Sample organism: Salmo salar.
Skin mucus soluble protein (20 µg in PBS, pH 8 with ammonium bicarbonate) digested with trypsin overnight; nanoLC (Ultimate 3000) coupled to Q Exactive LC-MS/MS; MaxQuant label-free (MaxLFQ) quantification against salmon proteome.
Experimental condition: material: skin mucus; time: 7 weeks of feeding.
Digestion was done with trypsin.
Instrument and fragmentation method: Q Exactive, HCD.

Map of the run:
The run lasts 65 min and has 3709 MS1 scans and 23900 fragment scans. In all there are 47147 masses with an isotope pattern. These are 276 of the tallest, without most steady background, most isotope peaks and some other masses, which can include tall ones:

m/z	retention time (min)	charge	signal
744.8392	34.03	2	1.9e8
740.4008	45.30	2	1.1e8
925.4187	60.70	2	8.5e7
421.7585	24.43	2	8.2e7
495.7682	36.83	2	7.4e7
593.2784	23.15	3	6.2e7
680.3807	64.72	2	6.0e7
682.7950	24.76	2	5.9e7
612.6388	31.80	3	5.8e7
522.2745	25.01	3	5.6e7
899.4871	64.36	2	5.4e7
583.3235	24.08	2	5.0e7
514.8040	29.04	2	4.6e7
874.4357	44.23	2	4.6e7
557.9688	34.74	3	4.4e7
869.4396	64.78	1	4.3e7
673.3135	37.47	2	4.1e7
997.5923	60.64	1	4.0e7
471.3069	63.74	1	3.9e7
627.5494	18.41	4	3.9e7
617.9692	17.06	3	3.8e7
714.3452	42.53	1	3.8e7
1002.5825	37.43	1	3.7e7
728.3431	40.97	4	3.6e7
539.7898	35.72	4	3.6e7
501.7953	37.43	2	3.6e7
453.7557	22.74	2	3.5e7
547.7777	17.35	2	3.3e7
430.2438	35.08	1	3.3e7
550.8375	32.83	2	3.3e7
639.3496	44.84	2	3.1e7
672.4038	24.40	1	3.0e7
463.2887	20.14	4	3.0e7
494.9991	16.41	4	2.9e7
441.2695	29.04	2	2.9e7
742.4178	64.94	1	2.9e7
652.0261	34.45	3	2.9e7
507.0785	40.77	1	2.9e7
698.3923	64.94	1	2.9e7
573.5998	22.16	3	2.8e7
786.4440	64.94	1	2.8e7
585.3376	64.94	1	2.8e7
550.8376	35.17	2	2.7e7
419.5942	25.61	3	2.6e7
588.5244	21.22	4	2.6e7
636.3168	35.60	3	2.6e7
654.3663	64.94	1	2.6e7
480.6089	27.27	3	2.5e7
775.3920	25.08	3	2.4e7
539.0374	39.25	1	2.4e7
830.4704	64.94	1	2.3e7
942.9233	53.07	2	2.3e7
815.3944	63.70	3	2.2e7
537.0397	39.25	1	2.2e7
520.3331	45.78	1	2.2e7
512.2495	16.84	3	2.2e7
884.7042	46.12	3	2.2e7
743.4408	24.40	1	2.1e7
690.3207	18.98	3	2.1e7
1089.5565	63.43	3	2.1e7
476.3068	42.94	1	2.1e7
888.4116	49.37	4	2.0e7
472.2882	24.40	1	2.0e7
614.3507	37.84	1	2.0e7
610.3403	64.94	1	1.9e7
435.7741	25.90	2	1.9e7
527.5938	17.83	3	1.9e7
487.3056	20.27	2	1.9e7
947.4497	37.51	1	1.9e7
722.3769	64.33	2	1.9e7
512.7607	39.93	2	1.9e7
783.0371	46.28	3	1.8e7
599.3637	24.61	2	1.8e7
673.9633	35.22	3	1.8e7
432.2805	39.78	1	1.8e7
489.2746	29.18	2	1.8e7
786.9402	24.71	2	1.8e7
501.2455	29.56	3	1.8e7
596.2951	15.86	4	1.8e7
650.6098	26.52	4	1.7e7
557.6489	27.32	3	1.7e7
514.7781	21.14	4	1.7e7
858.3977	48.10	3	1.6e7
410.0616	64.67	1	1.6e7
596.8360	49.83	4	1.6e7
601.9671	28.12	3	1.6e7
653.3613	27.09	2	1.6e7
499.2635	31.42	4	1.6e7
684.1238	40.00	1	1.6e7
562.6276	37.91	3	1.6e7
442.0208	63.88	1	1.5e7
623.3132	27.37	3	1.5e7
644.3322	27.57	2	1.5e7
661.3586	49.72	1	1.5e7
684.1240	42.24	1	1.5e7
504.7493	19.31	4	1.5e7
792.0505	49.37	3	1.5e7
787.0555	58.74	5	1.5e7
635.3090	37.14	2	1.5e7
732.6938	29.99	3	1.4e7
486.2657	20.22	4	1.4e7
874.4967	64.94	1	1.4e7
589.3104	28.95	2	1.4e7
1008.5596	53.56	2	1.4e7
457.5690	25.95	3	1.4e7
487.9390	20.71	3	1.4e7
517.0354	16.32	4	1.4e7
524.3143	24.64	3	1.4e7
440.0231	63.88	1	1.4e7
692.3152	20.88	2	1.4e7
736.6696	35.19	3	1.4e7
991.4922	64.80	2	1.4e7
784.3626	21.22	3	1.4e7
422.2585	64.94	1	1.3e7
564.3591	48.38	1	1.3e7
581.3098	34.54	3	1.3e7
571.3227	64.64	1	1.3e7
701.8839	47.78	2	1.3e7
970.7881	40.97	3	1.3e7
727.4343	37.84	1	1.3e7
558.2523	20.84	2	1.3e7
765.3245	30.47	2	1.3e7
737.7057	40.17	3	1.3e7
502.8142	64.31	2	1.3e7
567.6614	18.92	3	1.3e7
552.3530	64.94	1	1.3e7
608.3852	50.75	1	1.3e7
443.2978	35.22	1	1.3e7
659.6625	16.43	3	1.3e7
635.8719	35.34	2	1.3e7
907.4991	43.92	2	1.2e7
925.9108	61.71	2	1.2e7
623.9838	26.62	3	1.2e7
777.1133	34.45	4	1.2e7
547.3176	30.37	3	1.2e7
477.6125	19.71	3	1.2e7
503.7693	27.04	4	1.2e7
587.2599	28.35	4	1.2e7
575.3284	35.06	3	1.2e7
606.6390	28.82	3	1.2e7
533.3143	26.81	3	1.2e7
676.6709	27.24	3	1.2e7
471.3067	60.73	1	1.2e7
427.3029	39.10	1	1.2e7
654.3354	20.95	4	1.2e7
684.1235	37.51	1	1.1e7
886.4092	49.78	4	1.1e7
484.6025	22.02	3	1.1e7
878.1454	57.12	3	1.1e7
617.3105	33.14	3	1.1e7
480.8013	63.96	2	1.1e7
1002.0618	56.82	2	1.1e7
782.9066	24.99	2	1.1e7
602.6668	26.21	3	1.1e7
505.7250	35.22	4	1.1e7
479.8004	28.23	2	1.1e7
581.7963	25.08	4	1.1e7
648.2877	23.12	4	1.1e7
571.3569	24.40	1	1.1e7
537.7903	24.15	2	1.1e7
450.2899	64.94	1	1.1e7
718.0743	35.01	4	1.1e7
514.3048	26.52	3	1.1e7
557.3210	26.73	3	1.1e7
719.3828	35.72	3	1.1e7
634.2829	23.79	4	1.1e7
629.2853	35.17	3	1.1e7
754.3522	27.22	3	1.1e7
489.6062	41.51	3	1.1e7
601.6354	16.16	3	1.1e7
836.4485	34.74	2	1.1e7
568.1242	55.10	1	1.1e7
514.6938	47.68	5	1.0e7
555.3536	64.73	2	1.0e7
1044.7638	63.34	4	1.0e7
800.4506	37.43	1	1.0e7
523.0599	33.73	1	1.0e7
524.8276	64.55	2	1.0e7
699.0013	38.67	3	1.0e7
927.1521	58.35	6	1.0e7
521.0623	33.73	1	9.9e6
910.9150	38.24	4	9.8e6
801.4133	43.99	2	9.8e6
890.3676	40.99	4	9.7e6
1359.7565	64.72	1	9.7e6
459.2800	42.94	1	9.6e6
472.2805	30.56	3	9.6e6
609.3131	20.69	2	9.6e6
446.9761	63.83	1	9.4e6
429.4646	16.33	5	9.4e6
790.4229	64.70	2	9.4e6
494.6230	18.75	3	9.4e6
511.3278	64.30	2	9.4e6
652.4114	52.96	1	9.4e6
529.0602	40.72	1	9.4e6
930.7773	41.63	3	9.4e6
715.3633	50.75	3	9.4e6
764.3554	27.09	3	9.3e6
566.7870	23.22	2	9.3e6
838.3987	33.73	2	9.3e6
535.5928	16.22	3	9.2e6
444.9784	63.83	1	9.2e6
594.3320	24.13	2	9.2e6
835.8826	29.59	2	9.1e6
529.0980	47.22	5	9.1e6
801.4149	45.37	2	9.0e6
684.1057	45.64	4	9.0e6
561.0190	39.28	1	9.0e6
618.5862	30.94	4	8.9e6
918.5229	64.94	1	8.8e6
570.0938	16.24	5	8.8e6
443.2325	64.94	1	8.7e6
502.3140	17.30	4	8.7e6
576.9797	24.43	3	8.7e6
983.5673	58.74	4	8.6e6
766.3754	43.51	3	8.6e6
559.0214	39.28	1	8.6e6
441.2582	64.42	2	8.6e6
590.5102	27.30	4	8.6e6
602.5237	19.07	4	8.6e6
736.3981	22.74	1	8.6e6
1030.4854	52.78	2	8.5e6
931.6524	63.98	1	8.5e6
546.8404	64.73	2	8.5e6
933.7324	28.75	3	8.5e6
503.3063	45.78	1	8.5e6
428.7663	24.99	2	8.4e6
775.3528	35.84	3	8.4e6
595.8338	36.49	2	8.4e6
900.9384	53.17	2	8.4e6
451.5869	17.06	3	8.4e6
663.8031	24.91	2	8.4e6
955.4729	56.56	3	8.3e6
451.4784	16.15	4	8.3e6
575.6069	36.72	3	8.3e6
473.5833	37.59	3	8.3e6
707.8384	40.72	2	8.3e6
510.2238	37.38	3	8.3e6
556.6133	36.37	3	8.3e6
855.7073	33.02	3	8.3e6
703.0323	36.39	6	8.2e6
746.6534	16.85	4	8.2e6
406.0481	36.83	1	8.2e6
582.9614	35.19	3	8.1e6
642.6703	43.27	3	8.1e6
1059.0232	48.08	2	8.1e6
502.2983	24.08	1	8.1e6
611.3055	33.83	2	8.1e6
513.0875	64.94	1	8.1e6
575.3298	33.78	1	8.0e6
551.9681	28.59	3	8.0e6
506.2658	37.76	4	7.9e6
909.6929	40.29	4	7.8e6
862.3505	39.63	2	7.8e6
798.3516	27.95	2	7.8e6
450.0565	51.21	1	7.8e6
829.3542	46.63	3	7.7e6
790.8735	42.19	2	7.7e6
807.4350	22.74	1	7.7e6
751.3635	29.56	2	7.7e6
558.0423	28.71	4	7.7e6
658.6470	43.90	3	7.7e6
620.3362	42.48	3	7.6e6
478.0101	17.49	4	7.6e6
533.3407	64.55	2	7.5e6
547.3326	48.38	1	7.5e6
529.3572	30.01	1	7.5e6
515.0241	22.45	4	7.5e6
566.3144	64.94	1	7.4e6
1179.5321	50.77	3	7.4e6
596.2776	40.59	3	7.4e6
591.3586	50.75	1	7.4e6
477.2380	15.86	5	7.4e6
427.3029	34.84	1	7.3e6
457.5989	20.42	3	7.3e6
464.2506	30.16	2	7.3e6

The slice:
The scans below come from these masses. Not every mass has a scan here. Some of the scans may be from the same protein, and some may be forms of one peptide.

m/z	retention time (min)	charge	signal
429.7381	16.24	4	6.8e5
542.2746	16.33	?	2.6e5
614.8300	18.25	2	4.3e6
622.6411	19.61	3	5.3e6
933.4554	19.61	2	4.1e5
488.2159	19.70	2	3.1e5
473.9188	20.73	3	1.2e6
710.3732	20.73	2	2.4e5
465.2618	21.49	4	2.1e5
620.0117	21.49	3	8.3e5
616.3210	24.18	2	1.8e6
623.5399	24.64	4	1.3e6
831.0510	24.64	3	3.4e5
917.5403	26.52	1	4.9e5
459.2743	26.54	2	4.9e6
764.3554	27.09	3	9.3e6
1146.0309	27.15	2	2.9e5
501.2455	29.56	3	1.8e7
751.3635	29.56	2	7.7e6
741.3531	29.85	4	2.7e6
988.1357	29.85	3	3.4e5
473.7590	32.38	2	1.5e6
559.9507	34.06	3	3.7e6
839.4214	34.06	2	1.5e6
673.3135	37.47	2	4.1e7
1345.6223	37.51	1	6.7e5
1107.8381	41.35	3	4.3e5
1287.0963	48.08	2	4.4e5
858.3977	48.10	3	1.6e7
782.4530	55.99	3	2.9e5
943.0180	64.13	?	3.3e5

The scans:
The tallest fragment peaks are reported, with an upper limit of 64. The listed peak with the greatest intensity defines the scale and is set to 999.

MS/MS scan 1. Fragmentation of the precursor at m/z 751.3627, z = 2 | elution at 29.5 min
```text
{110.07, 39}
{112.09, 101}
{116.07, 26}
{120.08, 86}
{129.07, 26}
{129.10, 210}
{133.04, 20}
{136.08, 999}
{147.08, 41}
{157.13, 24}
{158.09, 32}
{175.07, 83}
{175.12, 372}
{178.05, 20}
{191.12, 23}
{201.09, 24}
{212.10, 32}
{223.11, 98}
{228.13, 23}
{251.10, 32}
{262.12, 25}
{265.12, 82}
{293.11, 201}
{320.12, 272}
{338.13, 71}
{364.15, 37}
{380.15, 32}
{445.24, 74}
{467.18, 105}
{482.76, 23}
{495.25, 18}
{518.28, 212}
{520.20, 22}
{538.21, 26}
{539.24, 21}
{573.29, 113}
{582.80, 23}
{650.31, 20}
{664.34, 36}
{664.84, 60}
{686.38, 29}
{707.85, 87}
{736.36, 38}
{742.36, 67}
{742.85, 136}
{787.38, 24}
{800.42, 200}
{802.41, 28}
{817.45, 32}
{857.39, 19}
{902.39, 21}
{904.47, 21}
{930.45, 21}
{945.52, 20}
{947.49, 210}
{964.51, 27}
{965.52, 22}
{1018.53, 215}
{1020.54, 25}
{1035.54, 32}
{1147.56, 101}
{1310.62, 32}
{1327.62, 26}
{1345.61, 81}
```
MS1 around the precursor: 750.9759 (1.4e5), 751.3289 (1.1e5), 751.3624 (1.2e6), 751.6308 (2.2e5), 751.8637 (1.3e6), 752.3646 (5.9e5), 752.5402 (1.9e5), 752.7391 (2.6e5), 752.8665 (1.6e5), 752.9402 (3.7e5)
Candidate peptides:
1) SSYEAFNIQMRR | 99%
Fragment annotation:
Y immonium: 136.08
y1: 175.12
b3-H2O: 320.12
y8-NH3: 1018.53
y8++: 518.28
y7-NH3: 947.49
YE internal: 293.11
y6-NH3: 800.42
prec-NH3++: 742.85
y4-NH3: 573.29
b4: 467.18
y9-NH3: 1147.56
R-NH3 immonium: 112.09
SY-CO internal: 223.11
y11++: 707.85
F immonium: 120.08
b2: 175.07
YE-CO internal: 265.12
y3-NH3: 445.24
b3: 338.13
prec-H2O++: 742.36
a2: 147.08
YEA internal: 364.15
y10++: 664.34
SY internal: 251.10
y8: 1035.54
y10-NH3: 1310.62
SYE internal: 380.15
y6: 817.45
y1-NH3: 158.09
y5-NH3: 686.38
y7: 964.51
b11: 1327.62
b5: 538.21
FN internal: 262.12
EA internal: 201.09
NI internal: 228.13
y7++: 482.76
y9++: 582.80
b5-H2O: 520.20

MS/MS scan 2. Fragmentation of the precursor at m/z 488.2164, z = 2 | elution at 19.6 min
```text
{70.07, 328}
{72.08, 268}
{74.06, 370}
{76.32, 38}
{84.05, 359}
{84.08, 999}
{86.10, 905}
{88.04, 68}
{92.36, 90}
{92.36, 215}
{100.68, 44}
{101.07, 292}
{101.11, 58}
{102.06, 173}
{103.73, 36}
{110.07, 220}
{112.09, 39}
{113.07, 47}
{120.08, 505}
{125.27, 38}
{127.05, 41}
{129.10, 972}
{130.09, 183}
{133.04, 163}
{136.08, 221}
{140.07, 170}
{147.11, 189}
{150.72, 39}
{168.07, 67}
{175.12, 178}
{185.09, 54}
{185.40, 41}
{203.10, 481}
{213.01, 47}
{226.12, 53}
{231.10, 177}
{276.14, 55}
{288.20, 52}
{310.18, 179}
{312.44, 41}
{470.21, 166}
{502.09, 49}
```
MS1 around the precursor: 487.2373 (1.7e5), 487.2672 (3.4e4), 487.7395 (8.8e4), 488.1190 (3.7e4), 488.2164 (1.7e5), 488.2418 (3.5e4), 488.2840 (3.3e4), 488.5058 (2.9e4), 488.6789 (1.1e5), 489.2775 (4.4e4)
Candidate peptides:
1) TEQFC(cam)YK | 90%
Fragment annotation:
K-NH3 immonium: 84.08
y1-H2O: 129.10
F immonium: 120.08
a2: 203.10
a1: 74.06
E-H2O immonium: 84.05
Q immonium: 101.07
Y immonium: 136.08
y1: 147.11
y1-NH3: 130.09
y2: 310.18
b2: 231.10
E immonium: 102.06
y3: 470.21
C(cam) immonium: 133.04
K immonium: 101.11

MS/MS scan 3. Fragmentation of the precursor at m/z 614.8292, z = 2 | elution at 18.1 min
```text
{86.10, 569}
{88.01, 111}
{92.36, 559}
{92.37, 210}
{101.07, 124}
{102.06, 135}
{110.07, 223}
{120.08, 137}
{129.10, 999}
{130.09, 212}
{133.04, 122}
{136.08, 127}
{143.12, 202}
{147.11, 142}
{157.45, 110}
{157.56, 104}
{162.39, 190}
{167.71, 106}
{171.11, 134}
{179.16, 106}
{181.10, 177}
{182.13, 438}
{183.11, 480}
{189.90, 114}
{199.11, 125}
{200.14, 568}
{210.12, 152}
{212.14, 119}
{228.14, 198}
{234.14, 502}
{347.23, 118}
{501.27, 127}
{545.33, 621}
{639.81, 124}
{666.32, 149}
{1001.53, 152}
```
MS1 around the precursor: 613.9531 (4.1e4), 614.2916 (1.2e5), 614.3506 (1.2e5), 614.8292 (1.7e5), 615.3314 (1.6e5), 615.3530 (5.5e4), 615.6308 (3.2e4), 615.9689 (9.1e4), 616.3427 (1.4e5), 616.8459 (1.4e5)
Candidate peptides:
1) QVVDNQPTISK | 99%
Fragment annotation:
y1-H2O: 129.10
y5: 545.33
L/I immonium: 86.10
a2: 200.14
y2: 234.14
y1-NH3: 130.09
b2: 228.14
PT-H2O internal: 181.10
y9: 1001.53
b2-H2O: 210.12
b6-H2O: 666.32
y1: 147.11
PT-CO internal: 171.11
y9++: 501.27
PT internal: 199.11
a1: 101.07
y3: 347.23

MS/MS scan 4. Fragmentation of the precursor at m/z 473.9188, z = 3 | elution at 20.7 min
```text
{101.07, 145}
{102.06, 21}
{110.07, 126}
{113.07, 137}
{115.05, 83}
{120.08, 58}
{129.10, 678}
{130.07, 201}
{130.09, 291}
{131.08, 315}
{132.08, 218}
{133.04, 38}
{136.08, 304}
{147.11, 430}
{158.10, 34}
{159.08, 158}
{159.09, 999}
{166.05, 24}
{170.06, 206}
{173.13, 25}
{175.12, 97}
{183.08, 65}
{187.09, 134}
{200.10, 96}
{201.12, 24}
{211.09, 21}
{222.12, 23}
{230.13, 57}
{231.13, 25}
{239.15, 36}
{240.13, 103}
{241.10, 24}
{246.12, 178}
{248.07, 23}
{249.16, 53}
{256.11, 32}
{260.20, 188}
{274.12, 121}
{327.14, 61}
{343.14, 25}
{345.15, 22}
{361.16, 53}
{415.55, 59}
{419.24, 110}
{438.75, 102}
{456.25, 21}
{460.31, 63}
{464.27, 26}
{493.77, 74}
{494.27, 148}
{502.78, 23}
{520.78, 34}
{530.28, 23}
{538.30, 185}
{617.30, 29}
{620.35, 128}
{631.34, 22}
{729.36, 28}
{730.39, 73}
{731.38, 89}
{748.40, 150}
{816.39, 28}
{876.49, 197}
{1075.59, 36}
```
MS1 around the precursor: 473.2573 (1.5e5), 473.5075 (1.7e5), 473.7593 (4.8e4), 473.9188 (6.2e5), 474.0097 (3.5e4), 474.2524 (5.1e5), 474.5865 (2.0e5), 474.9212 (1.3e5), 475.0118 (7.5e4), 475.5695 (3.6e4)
Candidate peptides:
1) ASWAQKQC(cam)SIIK | 99%
Fragment annotation:
W immonium: 159.09
y1-H2O: 129.10
y1: 147.11
a2: 131.08
y1-NH3: 130.09
y7: 876.49
y2: 260.20
y9++: 538.30
SW-CO internal: 246.12
b2: 159.08
y6: 748.40
y8-NH3++: 494.27
Q immonium: 101.07
y5: 620.35
SW internal: 274.12
y7++: 438.75
AQ internal: 200.10
y6-NH3: 731.38
y8-H2O++: 493.77
y6-H2O: 730.39
y4: 460.31
b3-H2O: 327.14
C(cam)SI internal: 361.16
C(cam) immonium: 133.04
y9: 1075.59
SW-H2O internal: 256.11
SI-CO internal: 173.13
C(cam)SI-H2O internal: 343.14
SI internal: 201.12
C(cam)S internal: 248.07
y8++: 502.78
y10++: 631.34
b3: 345.15
AQKQ internal: 456.25

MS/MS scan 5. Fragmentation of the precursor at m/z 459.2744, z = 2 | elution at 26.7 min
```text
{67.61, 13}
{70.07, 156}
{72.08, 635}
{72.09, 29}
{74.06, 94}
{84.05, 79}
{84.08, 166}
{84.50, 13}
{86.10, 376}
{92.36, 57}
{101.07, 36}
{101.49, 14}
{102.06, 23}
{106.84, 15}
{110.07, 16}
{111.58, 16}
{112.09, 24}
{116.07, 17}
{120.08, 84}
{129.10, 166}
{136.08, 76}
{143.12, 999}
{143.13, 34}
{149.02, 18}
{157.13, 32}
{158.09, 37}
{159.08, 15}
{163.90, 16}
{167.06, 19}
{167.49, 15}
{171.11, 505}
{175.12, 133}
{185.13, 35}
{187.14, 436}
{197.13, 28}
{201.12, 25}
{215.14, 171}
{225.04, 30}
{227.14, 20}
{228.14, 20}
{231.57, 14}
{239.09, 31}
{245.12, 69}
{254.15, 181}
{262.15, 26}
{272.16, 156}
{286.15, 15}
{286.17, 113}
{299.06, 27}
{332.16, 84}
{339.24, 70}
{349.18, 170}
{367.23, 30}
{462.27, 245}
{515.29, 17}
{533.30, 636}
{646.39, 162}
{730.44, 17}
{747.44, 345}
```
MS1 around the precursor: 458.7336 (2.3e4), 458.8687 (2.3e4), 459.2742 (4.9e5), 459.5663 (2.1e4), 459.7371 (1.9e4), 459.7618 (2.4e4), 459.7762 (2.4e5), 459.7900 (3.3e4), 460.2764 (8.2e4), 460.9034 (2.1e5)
Candidate peptides:
1) AVTLALSSR | 99%
Fragment annotation:
a2: 143.12
y5: 533.30
V immonium: 72.08
b2: 171.11
TL-CO internal: 187.14
L/I immonium: 86.10
y7: 747.44
y4: 462.27
b3-H2O: 254.15
TL internal: 215.14
y3: 349.18
y6: 646.39
b3: 272.16
y1: 175.12
TLA internal: 286.17
T immonium: 74.06
y3-NH3: 332.16
y2-NH3: 245.12
y1-NH3: 158.09
LA internal: 185.13
LA-CO internal: 157.13
b4-H2O: 367.23
TL-H2O internal: 197.13
y2: 262.15
VT internal: 201.12
R-NH3 immonium: 112.09
y5-H2O: 515.29

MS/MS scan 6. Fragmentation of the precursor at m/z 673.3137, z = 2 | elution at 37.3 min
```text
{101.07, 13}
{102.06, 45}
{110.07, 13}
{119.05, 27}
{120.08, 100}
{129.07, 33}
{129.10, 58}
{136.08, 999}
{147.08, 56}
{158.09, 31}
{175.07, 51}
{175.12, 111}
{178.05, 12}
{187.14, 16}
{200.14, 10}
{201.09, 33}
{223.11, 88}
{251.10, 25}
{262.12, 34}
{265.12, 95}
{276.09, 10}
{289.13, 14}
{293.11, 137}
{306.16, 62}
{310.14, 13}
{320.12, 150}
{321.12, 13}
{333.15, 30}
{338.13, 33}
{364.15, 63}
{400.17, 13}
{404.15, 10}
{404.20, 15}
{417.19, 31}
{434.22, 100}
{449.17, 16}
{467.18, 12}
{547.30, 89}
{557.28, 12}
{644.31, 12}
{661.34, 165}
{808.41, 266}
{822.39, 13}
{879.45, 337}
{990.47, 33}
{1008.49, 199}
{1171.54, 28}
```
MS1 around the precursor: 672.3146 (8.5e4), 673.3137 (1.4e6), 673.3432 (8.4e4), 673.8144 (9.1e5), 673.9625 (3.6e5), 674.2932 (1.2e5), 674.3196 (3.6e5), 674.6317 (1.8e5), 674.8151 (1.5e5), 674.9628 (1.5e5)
Compared with scan 1, this peptide measures about 156.10 Da lighter. The peaks in common include that scan's b2, b3, b4 and y1. Shifted by that mass: that scan's y6 to 661.34 (y5 here), y7 to 808.41 (y6 here), y8 to 879.45 (y7 here).
Candidate peptides:
1) SSYEAFNIQMR | 99%
Fragment annotation:
Y immonium: 136.08
y7: 879.45
y6: 808.41
y8: 1008.49
y5: 661.34
b3-H2O: 320.12
YE internal: 293.11
y1: 175.12
F immonium: 120.08
y3: 434.22
YE-CO internal: 265.12
y4: 547.30
SY-CO internal: 223.11
YEA internal: 364.15
y2: 306.16
a2: 147.08
b2: 175.07
E immonium: 102.06
FN internal: 262.12
EA internal: 201.09
b3: 338.13
y8-H2O: 990.47
y1-NH3: 158.09
y3-NH3: 417.19
AFN internal: 333.15
y9: 1171.54
SY internal: 251.10
b4-H2O: 449.17
y2-NH3: 289.13
Q immonium: 101.07
a3: 310.14
b4: 467.18
y5-NH3: 644.31

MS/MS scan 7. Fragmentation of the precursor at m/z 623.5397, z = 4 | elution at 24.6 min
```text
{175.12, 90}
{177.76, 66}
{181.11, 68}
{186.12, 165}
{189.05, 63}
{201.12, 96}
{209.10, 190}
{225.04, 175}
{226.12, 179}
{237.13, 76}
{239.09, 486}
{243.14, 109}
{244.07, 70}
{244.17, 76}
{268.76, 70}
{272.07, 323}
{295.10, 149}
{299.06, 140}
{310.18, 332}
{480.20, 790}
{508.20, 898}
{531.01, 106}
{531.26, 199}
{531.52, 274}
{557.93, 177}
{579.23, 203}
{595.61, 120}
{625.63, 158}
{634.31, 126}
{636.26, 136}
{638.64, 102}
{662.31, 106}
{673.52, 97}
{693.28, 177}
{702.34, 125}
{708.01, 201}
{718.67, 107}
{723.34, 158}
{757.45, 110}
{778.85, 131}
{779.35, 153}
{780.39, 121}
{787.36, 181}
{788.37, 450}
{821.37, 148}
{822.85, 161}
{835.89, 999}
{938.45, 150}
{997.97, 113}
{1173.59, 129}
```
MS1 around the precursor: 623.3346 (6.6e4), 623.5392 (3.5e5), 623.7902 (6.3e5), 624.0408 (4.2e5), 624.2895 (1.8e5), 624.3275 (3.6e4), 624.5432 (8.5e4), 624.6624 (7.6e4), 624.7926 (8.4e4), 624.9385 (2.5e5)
Candidate peptides:
1) (pyro)-QC(cam)VHAGGKPQQWRTEQFC(cam)YK | 99%
Fragment annotation:
y12++: 835.89
b4: 508.20
a4: 480.20
y2: 310.18
b2: 272.07
b5: 579.23
y17++++ M+1: 531.26
y11++: 787.36
b7: 693.28
b16+++: 625.63
y10++: 723.34
y11-NH3++ M+1: 779.35
b8: 821.37
b6: 636.26
y11-NH3++: 778.85
GGK internal: 243.14
y17++++: 531.01
a2: 244.07

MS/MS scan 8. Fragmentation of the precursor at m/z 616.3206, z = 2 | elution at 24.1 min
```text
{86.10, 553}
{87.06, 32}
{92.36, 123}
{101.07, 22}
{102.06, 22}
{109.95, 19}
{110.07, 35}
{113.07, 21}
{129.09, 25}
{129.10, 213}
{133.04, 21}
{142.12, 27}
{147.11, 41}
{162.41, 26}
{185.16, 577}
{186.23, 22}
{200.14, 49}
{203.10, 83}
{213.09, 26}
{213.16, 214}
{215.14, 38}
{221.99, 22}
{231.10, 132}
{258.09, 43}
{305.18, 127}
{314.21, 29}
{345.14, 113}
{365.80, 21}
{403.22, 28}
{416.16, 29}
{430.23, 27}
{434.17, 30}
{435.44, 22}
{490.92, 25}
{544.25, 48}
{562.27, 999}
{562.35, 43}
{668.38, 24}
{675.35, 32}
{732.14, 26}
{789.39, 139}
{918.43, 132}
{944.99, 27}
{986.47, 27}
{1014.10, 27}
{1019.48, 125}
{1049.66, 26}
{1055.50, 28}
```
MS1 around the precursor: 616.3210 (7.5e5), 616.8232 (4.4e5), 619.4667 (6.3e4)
Candidate peptides:
1) VLTENIPC(cam)GTK | 99%
Fragment annotation:
y5: 562.27
a2: 185.16
L/I immonium: 86.10
b2: 213.16
y1-H2O: 129.10
y7: 789.39
y8: 918.43
TE internal: 231.10
y3: 305.18
y9: 1019.48
TEN internal: 345.14
TE-CO internal: 203.10
y5-H2O: 544.25
PC(cam) internal: 258.09
y1: 147.11
LT internal: 215.14
y6: 675.35
N immonium: 87.06
PC(cam)GT internal: 416.16
b3: 314.21
TE-H2O internal: 213.09
E immonium: 102.06
C(cam) immonium: 133.04

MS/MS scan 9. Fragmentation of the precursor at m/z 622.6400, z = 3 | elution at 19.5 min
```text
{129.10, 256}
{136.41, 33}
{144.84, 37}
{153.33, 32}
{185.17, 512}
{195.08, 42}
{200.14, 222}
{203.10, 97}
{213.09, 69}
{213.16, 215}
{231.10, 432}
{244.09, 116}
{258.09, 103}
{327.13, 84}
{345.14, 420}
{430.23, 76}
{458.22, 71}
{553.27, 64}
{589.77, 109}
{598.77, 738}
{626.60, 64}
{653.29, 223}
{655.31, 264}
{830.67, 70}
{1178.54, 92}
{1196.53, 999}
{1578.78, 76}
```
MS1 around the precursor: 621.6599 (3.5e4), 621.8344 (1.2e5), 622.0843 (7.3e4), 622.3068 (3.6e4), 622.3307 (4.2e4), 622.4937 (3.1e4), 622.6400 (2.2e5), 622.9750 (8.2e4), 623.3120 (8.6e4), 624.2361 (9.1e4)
Candidate peptides:
1) VLTENIPC(cam)GTKGTTC(cam)SK | 90%
Fragment annotation:
y11: 1196.53
y11++: 598.77
a2: 185.17
TE internal: 231.10
TEN internal: 345.14
y12++: 655.31
y1-H2O: 129.10
y6: 653.29
b2: 213.16
EN internal: 244.09
y11-H2O++: 589.77
PC(cam) internal: 258.09
TT internal: 203.10
y11-H2O: 1178.54
TEN-H2O internal: 327.13
LTEN internal: 458.22
TE-H2O internal: 213.09

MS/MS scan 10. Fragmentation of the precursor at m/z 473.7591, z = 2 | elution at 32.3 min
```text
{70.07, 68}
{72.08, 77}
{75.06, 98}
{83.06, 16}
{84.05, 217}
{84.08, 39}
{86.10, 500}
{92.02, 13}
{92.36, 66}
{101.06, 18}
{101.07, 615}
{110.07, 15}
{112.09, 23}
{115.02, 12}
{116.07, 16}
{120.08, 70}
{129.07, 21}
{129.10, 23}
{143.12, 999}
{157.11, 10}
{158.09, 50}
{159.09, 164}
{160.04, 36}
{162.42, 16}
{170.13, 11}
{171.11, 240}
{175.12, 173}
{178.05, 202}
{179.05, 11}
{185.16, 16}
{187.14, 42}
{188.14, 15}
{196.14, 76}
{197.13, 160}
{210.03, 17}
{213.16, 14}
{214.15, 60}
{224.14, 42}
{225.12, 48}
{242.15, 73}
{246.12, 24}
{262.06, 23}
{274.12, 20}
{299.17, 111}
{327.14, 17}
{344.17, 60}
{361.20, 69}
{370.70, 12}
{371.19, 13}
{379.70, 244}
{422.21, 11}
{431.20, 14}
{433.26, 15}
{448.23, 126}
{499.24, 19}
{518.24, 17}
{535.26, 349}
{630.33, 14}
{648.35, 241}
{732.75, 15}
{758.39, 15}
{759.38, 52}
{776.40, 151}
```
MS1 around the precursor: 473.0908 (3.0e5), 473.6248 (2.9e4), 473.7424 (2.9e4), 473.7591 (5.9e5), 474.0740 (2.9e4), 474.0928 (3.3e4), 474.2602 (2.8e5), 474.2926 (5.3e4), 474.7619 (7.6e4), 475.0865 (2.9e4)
Candidate peptides:
1) GIQLSSWR | 99%
Fragment annotation:
a2: 143.12
Q immonium: 101.07
L/I immonium: 86.10
y4: 535.26
y6-H2O++: 379.70
y5: 648.35
b2: 171.11
Q-NH3 immonium: 84.05
y1: 175.12
W immonium: 159.09
y6: 776.40
y3: 448.23
b3: 299.17
IQ internal: 242.15
y2: 361.20
y2-NH3: 344.17
IQ-CO internal: 214.15
y6-NH3: 759.38
y1-NH3: 158.09
SW-CO internal: 246.12
R-NH3 immonium: 112.09
SW internal: 274.12
y4-NH3: 518.24
y6-H2O: 758.39
y3-NH3: 431.20
y1-H2O: 157.11

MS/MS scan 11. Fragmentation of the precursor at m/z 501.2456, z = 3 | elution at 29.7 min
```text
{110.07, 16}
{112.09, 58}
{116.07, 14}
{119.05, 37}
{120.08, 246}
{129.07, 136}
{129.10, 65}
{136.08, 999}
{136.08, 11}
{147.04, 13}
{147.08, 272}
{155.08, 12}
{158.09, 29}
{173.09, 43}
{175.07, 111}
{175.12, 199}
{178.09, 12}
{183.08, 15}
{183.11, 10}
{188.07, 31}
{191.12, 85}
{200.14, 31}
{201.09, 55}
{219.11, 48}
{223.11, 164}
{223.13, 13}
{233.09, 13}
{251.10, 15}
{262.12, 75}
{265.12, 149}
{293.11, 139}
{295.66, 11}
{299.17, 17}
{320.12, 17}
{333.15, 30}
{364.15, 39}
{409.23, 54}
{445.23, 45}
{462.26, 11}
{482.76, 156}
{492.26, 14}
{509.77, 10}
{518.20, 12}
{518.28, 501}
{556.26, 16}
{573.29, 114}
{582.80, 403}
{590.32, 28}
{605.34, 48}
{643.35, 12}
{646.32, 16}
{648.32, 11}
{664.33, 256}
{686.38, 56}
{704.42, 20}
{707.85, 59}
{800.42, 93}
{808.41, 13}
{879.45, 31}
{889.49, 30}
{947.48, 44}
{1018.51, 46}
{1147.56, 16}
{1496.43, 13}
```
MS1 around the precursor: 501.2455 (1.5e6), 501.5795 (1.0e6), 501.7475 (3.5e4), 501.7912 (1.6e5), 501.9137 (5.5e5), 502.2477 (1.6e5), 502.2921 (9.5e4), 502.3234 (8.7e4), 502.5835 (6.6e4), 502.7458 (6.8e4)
The same neutral mass as scan 1, in a different charge state and at about the same time. Recurring here: scan 1's b2, y1, y7++, y8++, y9++, y10++ and y11++.
Candidate peptides:
1) SSYEAFNIQMRR | 99%
Fragment annotation:
Y immonium: 136.08
y8++: 518.28
y9++: 582.80
a2: 147.08
y10++: 664.33
F immonium: 120.08
y1: 175.12
SY-CO internal: 223.11
y7++: 482.76
YE-CO internal: 265.12
YE internal: 293.11
y4-NH3: 573.29
b2: 175.07
y6-NH3: 800.42
AF-CO internal: 191.12
FN internal: 262.12
y11++: 707.85
R-NH3 immonium: 112.09
y5-NH3: 686.38
EA internal: 201.09
y6++: 409.23
AF internal: 219.11
y3-NH3: 445.23
y7-NH3: 947.48
EA-CO internal: 173.09
YEA internal: 364.15
AFN internal: 333.15
y1-NH3: 158.09
y4: 590.32
b3-H2O: 320.12
y9-NH3: 1147.56
EA-H2O internal: 183.08
SY internal: 251.10
SY-H2O internal: 233.09
y3: 462.26
y4++: 295.66

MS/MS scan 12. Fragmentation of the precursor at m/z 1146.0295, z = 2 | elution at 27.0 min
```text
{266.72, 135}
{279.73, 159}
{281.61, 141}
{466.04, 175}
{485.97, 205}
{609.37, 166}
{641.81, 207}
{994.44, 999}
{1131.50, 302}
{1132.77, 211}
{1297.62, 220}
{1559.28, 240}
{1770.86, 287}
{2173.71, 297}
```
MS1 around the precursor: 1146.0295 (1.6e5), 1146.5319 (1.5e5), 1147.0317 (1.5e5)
Candidate peptides:
1) VSSSC(cam)PSVSAVVHPC(cam)TSNPYR | 60%
Fragment annotation:
y8: 994.44
y9: 1131.50
y16: 1770.86
b13: 1297.62

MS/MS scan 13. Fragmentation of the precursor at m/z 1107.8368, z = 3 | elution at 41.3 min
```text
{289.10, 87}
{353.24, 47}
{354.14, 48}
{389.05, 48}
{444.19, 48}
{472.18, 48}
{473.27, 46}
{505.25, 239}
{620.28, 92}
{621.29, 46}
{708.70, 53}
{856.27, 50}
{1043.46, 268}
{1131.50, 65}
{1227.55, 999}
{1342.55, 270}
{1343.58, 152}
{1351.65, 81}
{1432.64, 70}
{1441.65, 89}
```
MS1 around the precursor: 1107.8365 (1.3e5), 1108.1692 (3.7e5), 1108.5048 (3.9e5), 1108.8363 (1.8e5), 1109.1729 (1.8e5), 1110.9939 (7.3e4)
Candidate peptides:
1) QC(cam)SIIKSDVFTAC(cam)QNQVDPSPYYDAC(cam)VR | 90%
Fragment annotation:
y10: 1227.55
y11: 1342.55
y8: 1043.46
y4: 505.25
y5: 620.28
y12: 1441.65
b2: 289.10
b20-NH3++: 1131.50
b4-NH3: 472.18

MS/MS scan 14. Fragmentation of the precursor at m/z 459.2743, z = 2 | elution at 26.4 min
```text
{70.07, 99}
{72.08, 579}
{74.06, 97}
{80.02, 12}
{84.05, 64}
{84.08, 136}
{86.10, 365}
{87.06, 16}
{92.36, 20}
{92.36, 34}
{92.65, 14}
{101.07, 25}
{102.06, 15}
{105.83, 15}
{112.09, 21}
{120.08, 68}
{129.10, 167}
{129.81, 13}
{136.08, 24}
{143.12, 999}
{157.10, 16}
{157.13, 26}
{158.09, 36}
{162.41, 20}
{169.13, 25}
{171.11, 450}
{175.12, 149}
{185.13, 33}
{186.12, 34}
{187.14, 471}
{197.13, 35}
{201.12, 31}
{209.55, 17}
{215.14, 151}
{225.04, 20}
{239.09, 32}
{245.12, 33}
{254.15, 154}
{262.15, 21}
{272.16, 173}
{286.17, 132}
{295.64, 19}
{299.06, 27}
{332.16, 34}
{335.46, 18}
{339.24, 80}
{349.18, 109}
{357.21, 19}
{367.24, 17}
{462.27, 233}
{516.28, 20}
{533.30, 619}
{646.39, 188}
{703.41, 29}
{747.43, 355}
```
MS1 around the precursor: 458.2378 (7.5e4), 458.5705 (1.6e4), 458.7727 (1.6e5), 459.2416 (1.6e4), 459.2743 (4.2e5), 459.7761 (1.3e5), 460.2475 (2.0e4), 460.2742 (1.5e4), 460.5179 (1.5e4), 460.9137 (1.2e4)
Same precursor as scan 5 and at about the same time. Recurring here: that scan's b3, y1, y2, y3, y4, y5, y6 and y7.
Candidate peptides:
1) AVTLALSSR | 99%
Fragment annotation:
a2: 143.12
y5: 533.30
V immonium: 72.08
TL-CO internal: 187.14
b2: 171.11
L/I immonium: 86.10
y7: 747.43
y4: 462.27
y6: 646.39
b3: 272.16
b3-H2O: 254.15
TL internal: 215.14
y1: 175.12
TLA internal: 286.17
y3: 349.18
y1-NH3: 158.09
TL-H2O internal: 197.13
y3-NH3: 332.16
LA internal: 185.13
y2-NH3: 245.12
VT internal: 201.12
LA-CO internal: 157.13
R-NH3 immonium: 112.09
y2: 262.15
y5-NH3: 516.28
b4-H2O: 367.24

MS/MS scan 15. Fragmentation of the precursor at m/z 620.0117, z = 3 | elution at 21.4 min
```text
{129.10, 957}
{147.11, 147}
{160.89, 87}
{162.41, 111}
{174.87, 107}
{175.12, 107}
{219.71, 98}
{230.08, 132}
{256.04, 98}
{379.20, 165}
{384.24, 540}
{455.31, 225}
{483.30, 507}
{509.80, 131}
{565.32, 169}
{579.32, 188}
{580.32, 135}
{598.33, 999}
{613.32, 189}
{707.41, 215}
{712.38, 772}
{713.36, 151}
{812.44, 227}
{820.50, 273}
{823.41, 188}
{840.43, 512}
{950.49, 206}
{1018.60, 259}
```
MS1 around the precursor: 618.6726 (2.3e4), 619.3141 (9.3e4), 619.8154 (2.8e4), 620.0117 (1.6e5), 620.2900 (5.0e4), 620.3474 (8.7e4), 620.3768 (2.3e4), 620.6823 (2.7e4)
Candidate peptides:
1) RQVVDNQPTISKITMK | 99%
Fragment annotation:
b5: 598.33
y1-H2O: 129.10
b6: 712.38
b3: 384.24
b7: 840.43
b4: 483.30
y7: 820.50
y9: 1018.60
a7: 812.44
a4: 455.31
y6: 707.41
b7-NH3: 823.41
y10-NH3++: 565.32
y3: 379.20
y1: 147.11
b5-H2O: 580.32
DN internal: 230.08
y9++: 509.80

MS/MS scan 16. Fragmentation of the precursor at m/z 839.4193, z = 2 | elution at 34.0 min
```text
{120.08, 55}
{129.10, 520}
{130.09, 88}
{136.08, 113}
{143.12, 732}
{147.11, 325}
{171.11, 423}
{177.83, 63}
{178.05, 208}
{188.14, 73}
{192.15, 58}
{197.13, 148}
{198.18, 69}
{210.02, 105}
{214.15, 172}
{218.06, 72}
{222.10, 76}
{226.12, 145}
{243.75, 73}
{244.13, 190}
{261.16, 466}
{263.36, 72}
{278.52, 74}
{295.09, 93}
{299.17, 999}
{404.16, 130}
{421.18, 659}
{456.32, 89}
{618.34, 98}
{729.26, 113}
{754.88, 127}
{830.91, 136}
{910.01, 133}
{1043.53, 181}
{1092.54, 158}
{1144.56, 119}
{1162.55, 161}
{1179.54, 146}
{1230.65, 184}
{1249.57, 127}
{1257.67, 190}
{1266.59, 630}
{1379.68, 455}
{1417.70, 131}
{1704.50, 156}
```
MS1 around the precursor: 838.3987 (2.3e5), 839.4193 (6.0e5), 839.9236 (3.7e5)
Against scan 10, this peptide measures about 731.32 Da heavier. The peaks in common include scan 10's b2 and b3. Moved by the same mass: that scan's y2 to 1092.54 (y8 here), y4 to 1266.59 (y10 here), y5 to 1379.68 (y11 here).
Candidate peptides:
1) GIQLSSWRDTIC(cam)NK | 99%
Fragment annotation:
b3: 299.17
a2: 143.12
y3: 421.18
y10: 1266.59
y1-H2O: 129.10
y2: 261.16
y11: 1379.68
b2: 171.11
y1: 147.11
y2-NH3: 244.13
b11: 1257.67
b9: 1043.53
y8: 1092.54
prec-NH3++: 830.91
b12: 1417.70
y3-NH3: 404.16
y10-NH3: 1249.57
y1-NH3: 130.09

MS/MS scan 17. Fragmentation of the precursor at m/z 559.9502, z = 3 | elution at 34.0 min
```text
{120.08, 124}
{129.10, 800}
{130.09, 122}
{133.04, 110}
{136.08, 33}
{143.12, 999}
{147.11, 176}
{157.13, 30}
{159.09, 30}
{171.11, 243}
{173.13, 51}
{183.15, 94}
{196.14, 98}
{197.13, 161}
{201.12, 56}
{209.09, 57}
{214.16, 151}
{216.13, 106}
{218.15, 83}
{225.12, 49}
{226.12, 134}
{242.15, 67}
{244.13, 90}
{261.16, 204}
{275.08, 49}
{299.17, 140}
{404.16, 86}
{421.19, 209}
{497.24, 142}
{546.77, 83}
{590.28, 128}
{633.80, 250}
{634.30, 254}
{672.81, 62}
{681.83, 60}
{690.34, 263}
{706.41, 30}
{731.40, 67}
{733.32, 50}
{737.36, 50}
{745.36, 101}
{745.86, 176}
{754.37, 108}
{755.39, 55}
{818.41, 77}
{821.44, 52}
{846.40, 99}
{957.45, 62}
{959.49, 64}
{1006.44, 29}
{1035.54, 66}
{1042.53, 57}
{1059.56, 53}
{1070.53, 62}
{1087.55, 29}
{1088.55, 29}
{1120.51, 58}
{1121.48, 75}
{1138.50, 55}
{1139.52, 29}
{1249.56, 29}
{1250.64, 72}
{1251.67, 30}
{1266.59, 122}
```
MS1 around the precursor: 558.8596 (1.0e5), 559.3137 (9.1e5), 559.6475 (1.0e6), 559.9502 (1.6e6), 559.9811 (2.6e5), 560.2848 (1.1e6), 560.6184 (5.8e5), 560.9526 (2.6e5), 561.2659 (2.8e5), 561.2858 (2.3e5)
The same neutral mass as scan 16, in a different charge state and at about the same time. Shared peaks include that scan's b2, b3, y1, y2, y3 and y10.
Candidate peptides:
1) GIQLSSWRDTIC(cam)NK | 99%
Fragment annotation:
a2: 143.12
y1-H2O: 129.10
y11++: 690.34
y10++ M+1: 634.30
y10++: 633.80
b2: 171.11
y3: 421.19
y2: 261.16
y1: 147.11
y12-NH3++: 745.86
IQ-CO internal: 214.16
b3: 299.17
y9++: 590.28
y1-NH3: 130.09
y10: 1266.59
C(cam) immonium: 133.04
y12++: 754.37
y12-H2O++: 745.36
y2-NH3: 244.13
y3-NH3: 404.16
y8++: 546.77
IQ internal: 242.15
y11-NH3++: 681.83
LS internal: 201.12
LS-CO internal: 173.13
y6-NH3: 733.32
C(cam)N internal: 275.08
W immonium: 159.09
y10-NH3: 1249.56

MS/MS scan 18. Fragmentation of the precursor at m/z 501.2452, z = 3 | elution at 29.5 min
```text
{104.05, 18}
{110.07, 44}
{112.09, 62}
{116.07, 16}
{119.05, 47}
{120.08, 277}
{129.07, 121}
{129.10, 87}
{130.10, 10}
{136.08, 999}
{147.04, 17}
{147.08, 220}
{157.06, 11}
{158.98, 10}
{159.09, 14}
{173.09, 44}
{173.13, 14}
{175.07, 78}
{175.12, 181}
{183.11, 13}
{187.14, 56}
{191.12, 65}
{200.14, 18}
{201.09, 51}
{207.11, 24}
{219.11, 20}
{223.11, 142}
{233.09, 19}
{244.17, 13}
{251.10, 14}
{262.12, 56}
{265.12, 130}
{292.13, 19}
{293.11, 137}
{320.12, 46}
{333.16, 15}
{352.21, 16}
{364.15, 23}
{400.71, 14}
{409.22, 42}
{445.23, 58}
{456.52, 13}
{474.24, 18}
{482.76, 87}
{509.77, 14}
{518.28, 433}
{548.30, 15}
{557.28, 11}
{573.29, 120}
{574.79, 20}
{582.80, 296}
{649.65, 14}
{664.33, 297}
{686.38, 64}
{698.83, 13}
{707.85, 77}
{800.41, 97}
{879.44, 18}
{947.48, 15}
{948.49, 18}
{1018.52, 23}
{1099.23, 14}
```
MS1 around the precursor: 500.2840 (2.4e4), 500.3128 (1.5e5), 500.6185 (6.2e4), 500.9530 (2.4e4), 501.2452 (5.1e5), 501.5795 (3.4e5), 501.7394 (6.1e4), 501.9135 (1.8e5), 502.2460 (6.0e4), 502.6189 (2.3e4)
The same precursor as scan 11 and at about the same time. The peaks in common include that scan's b2, y1, y6++, y7++, y8++, y9++, y10++ and y11++.
Candidate peptides:
1) SSYEAFNIQMRR | 99%
Fragment annotation:
Y immonium: 136.08
y8++: 518.28
y10++: 664.33
y9++: 582.80
F immonium: 120.08
a2: 147.08
y1: 175.12
SY-CO internal: 223.11
YE internal: 293.11
YE-CO internal: 265.12
y4-NH3: 573.29
y6-NH3: 800.41
y7++: 482.76
b2: 175.07
y11++: 707.85
AF-CO internal: 191.12
y5-NH3: 686.38
R-NH3 immonium: 112.09
y3-NH3: 445.23
FN internal: 262.12
EA internal: 201.09
b3-H2O: 320.12
EA-CO internal: 173.09
y6++: 409.22
y8-NH3: 1018.52
YEA internal: 364.15
AF internal: 219.11
SY-H2O internal: 233.09
M immonium: 104.05
y7-NH3++: 474.24
y5++: 352.21
AFN internal: 333.16
y7-NH3: 947.48
y6-NH3++: 400.71
y8-NH3++: 509.77
SY internal: 251.10
y11-H2O++: 698.83
b2-H2O: 157.06

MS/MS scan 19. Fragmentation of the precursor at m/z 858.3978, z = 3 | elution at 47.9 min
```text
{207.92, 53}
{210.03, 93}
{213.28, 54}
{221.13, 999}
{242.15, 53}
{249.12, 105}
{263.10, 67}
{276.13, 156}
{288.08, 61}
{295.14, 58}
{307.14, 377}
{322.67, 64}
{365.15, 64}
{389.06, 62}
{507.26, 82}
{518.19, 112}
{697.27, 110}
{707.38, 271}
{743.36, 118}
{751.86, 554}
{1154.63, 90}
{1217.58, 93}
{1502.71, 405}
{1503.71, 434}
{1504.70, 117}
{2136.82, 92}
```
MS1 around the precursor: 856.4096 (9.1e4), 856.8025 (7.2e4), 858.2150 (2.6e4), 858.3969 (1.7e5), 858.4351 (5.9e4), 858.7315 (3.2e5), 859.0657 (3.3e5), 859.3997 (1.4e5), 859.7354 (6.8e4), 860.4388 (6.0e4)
Candidate peptides:
1) TFDGDFFQLPSTC(cam)NHVVTSLC(cam)K | 90%
Fragment annotation:
a2: 221.13
y13++: 751.86
y13 M+1: 1503.71
y13: 1502.71
y2: 307.14
y6: 707.38
FQ internal: 276.13
b5-H2O: 518.19
PSTC(cam)NH internal: 697.27
b2: 249.12
y10: 1217.58
y4: 507.26
FF internal: 295.14
QL internal: 242.15

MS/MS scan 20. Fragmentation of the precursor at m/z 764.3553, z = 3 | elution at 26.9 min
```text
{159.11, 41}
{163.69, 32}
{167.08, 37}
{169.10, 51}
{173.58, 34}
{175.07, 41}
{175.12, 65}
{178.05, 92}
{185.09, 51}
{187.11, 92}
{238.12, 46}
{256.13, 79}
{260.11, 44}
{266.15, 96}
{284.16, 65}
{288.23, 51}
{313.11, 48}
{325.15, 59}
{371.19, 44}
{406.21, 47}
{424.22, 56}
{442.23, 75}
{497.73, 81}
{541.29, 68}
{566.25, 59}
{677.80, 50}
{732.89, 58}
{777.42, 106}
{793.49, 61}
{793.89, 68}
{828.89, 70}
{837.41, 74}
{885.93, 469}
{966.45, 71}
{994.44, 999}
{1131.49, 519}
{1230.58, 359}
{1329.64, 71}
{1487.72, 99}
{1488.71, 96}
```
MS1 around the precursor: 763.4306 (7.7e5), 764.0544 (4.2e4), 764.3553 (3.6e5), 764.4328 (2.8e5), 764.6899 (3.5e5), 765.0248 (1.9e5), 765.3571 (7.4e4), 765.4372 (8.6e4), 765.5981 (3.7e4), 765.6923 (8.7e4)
Candidate peptides:
1) VSSSC(cam)PSVSAVVHPC(cam)TSNPYR | 99%
Fragment annotation:
y8: 994.44
y9: 1131.49
y16++: 885.93
y10: 1230.58
y13: 1487.72
PSV-H2O internal: 266.15
b2: 187.11
y8++: 497.73
b3-H2O: 256.13
PSVSA internal: 442.23
y15++: 837.41
y11: 1329.64
y15-NH3++: 828.89
y14++: 793.89
y1: 175.12
PSV internal: 284.16
y9++: 566.25
PS internal: 185.09
b2-H2O: 169.10
PSVS internal: 371.19
a2: 159.11
SS internal: 175.07
PS-H2O internal: 167.08

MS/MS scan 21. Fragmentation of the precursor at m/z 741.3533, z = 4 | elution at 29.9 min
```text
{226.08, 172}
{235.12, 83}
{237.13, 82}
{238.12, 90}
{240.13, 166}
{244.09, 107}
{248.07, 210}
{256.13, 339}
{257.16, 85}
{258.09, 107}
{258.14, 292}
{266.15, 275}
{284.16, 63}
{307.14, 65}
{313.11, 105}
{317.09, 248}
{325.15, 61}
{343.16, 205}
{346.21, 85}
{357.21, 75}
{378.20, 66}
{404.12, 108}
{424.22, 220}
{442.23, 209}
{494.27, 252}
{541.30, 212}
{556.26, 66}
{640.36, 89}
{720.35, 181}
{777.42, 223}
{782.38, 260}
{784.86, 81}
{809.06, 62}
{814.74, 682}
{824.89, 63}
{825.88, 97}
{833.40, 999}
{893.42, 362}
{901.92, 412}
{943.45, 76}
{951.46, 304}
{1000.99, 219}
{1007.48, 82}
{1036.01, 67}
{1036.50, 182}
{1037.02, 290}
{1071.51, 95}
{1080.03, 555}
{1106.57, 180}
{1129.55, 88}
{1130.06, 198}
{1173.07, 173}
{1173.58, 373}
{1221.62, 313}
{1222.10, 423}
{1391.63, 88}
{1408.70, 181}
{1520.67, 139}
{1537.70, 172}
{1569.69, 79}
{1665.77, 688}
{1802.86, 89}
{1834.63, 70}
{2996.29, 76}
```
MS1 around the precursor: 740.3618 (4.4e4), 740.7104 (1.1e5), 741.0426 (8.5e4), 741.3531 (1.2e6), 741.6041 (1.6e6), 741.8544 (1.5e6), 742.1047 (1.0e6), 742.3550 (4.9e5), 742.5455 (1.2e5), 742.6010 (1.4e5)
Against scan 20, this peptide measures about 671.34 Da heavier. Shifted by that mass, divided by the ion's charge: that scan's y8 to 1665.77 (y14 here), y8++ to 833.40 (y14++ here), y9 to 1802.86 (y15 here), y9++ to 901.92 (y15++ here), y14++ to 1129.55 (y20++ here).
Candidate peptides:
1) VSSSC(cam)PSVSAVVHPC(cam)TSNPYRASWAQK | 99%
Fragment annotation:
y14++: 833.40
y14: 1665.77
y22+++: 814.74
y19++: 1080.03
y15++: 901.92
y21++ M+1: 1173.58
y15-NH3++: 893.42
b3-H2O: 256.13
y22++: 1221.62
y16++: 951.46
y2-NH3: 258.14
y18++ M+1: 1037.02
PSV-H2O internal: 266.15
y21+++: 782.38
y17++: 1000.99
PSVSAV internal: 541.30
SC(cam) internal: 248.07
PSVSA internal: 442.23
b4-H2O: 343.16
y18++: 1036.50
y12: 1408.70
y19+++: 720.35
y9: 1106.57
y21++: 1173.07
C(cam)P internal: 258.09
y19-NH3++: 1071.51
y15: 1802.86
y20++: 1129.55
y3: 346.21
y2-H2O: 257.16
HP internal: 235.12
VH internal: 237.13
y13++: 784.86
VSAV internal: 357.21
PSV internal: 284.16
y14-NH3++: 824.89

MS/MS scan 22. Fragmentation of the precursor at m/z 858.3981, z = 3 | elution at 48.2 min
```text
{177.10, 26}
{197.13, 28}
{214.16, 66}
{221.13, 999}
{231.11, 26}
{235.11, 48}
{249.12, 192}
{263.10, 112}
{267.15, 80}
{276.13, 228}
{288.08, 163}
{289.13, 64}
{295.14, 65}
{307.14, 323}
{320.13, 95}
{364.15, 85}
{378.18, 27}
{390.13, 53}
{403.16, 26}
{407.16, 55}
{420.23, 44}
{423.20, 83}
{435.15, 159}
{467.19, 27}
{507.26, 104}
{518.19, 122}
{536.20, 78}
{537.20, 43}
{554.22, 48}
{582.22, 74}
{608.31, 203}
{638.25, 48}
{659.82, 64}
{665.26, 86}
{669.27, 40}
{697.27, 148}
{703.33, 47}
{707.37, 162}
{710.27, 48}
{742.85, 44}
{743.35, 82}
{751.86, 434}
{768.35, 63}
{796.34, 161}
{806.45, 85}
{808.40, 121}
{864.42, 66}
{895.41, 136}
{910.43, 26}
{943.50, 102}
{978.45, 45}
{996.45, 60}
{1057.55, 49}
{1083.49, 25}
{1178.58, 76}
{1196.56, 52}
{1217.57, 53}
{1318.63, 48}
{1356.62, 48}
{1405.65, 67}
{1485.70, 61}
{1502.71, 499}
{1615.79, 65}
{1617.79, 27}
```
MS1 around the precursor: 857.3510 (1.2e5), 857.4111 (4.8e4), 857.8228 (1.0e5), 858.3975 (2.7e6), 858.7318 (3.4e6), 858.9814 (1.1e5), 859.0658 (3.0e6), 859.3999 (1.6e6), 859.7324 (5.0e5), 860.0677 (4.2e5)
Same precursor as scan 19 and at about the same time. Shared peaks include scan 19's b2, y2, y4, y6, y10, y13 and y13++.
Candidate peptides:
1) TFDGDFFQLPSTC(cam)NHVVTSLC(cam)K | 99%
Fragment annotation:
a2: 221.13
y13: 1502.71
y13++: 751.86
y2: 307.14
FQ internal: 276.13
y5: 608.31
b2: 249.12
DGD internal: 288.08
y6: 707.37
FDGD internal: 435.15
PSTC(cam)NH internal: 697.27
b5-H2O: 518.19
y14++: 808.40
FD internal: 263.10
y4: 507.26
y8: 943.50
FDG internal: 320.13
b6-H2O: 665.26
b3: 364.15
y7: 806.45
FFQ internal: 423.20
y13-NH3++: 743.35
FF-CO internal: 267.15
b5: 536.20
y12: 1405.65
FF internal: 295.14
y14: 1615.79
y2-H2O: 289.13
y11++: 659.82
y10: 1217.57
y9: 1057.55
y11: 1318.63
b12: 1356.62
FD-CO internal: 235.11
y12++: 703.33
y3: 420.23
y13-H2O++: 742.85
GDFF internal: 467.19
b4-H2O: 403.16
b2-H2O: 231.11

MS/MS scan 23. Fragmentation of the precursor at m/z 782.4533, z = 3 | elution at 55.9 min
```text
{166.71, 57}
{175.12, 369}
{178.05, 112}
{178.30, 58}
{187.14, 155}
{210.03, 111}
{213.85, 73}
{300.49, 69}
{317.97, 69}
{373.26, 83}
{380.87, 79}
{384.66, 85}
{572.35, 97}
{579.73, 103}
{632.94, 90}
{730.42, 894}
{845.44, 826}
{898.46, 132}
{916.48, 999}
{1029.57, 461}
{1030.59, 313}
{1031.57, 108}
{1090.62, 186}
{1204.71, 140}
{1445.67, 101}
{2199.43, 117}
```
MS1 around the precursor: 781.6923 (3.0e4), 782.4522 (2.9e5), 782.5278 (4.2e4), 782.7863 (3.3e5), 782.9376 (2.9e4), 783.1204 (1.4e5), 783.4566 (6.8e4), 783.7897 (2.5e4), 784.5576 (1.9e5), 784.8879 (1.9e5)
Candidate peptides:
1) TIKLFLGTSELLLADGTAQVVR | 90%
Fragment annotation:
y9: 916.48
y7: 730.42
y8: 845.44
y10: 1029.57
y1: 175.12
b10: 1090.62
a2: 187.14
y5: 572.35
y3: 373.26

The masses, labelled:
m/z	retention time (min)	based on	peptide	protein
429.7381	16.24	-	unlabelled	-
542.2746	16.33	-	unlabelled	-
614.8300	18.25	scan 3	QVVDNQPTISK	Mucin-5AC (A0ABM3CII3)
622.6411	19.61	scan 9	VLTENIPC(cam)GTKGTTC(cam)SK	a variant or close relative of Mucin-5AC (A0ABM3CII3)
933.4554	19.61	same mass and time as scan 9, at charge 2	VLTENIPC(cam)GTKGTTC(cam)SK	a variant or close relative of Mucin-5AC (A0ABM3CII3)
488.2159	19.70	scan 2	TEQFC(cam)YK	a variant or close relative of Mucin-5AC (A0ABM3CII3)
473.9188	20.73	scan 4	ASWAQKQC(cam)SIIK	a variant or close relative of Mucin-5AC (A0ABM3CII3)
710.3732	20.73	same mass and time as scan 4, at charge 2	ASWAQKQC(cam)SIIK	a variant or close relative of Mucin-5AC (A0ABM3CII3)
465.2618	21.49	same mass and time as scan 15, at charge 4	RQVVDNQPTISKITMK	Mucin-5AC (A0ABM3CII3)
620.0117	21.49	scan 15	RQVVDNQPTISKITMK	Mucin-5AC (A0ABM3CII3)
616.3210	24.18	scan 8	VLTENIPC(cam)GTK	a variant or close relative of Mucin-5AC (A0ABM3CII3)
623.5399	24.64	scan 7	(pyro)-QC(cam)VHAGGKPQQWRTEQFC(cam)YK	a variant or close relative of Mucin-5AC (A0ABM3CII3)
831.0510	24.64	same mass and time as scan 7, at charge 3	(pyro)-QC(cam)VHAGGKPQQWRTEQFC(cam)YK	a variant or close relative of Mucin-5AC (A0ABM3CII3)
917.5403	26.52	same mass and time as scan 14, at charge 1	AVTLALSSR	a variant or close relative of Mucin-5AC (A0ABM3CII3)
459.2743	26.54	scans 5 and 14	AVTLALSSR	a variant or close relative of Mucin-5AC (A0ABM3CII3)
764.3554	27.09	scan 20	VSSSC(cam)PSVSAVVHPC(cam)TSNPYR	a variant or close relative of Mucin-5AC (A0ABM3CII3)
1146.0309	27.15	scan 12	VSSSC(cam)PSVSAVVHPC(cam)TSNPYR (uncertain)	a variant or close relative of Mucin-5AC (A0ABM3CII3), if the peptide is right
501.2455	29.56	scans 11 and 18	SSYEAFNIQMRR	Mucin-5AC (A0ABM3CII3)
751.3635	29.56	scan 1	SSYEAFNIQMRR	Mucin-5AC (A0ABM3CII3)
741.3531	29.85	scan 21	VSSSC(cam)PSVSAVVHPC(cam)TSNPYRASWAQK	a variant or close relative of Mucin-5AC (A0ABM3CII3)
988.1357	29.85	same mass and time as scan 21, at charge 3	VSSSC(cam)PSVSAVVHPC(cam)TSNPYRASWAQK	a variant or close relative of Mucin-5AC (A0ABM3CII3)
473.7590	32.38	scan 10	GIQLSSWR	a variant or close relative of Mucin-5AC (A0ABM3CII3)
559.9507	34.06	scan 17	GIQLSSWRDTIC(cam)NK	a variant or close relative of Mucin-5AC (A0ABM3CII3)
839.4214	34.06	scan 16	GIQLSSWRDTIC(cam)NK	a variant or close relative of Mucin-5AC (A0ABM3CII3)
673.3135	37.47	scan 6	SSYEAFNIQMR	Mucin-5AC (A0ABM3CII3)
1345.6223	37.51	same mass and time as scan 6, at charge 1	SSYEAFNIQMR	Mucin-5AC (A0ABM3CII3)
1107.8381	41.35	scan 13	QC(cam)SIIKSDVFTAC(cam)QNQVDPSPYYDAC(cam)VR	a variant or close relative of Mucin-5AC (A0ABM3CII3)
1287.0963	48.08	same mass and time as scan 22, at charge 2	TFDGDFFQLPSTC(cam)NHVVTSLC(cam)K	Mucin-5AC (A0ABM3CII3)
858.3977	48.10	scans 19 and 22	TFDGDFFQLPSTC(cam)NHVVTSLC(cam)K	Mucin-5AC (A0ABM3CII3)
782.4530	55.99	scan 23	TIKLFLGTSELLLADGTAQVVR	a variant or close relative of Mucin-5AC (A0ABM3CII3)
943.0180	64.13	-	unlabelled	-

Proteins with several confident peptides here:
- Scans 1, 2, 3, 4, 5, 6, 7, 8, 9, 10, 11, 13, 14, 15, 16, 17, 18, 19, 20, 21, 22 and 23: 17 peptides of Mucin-5AC (LOC106562293, A0ABM3CII3) or of its close relatives. Scan 12 may belong here too.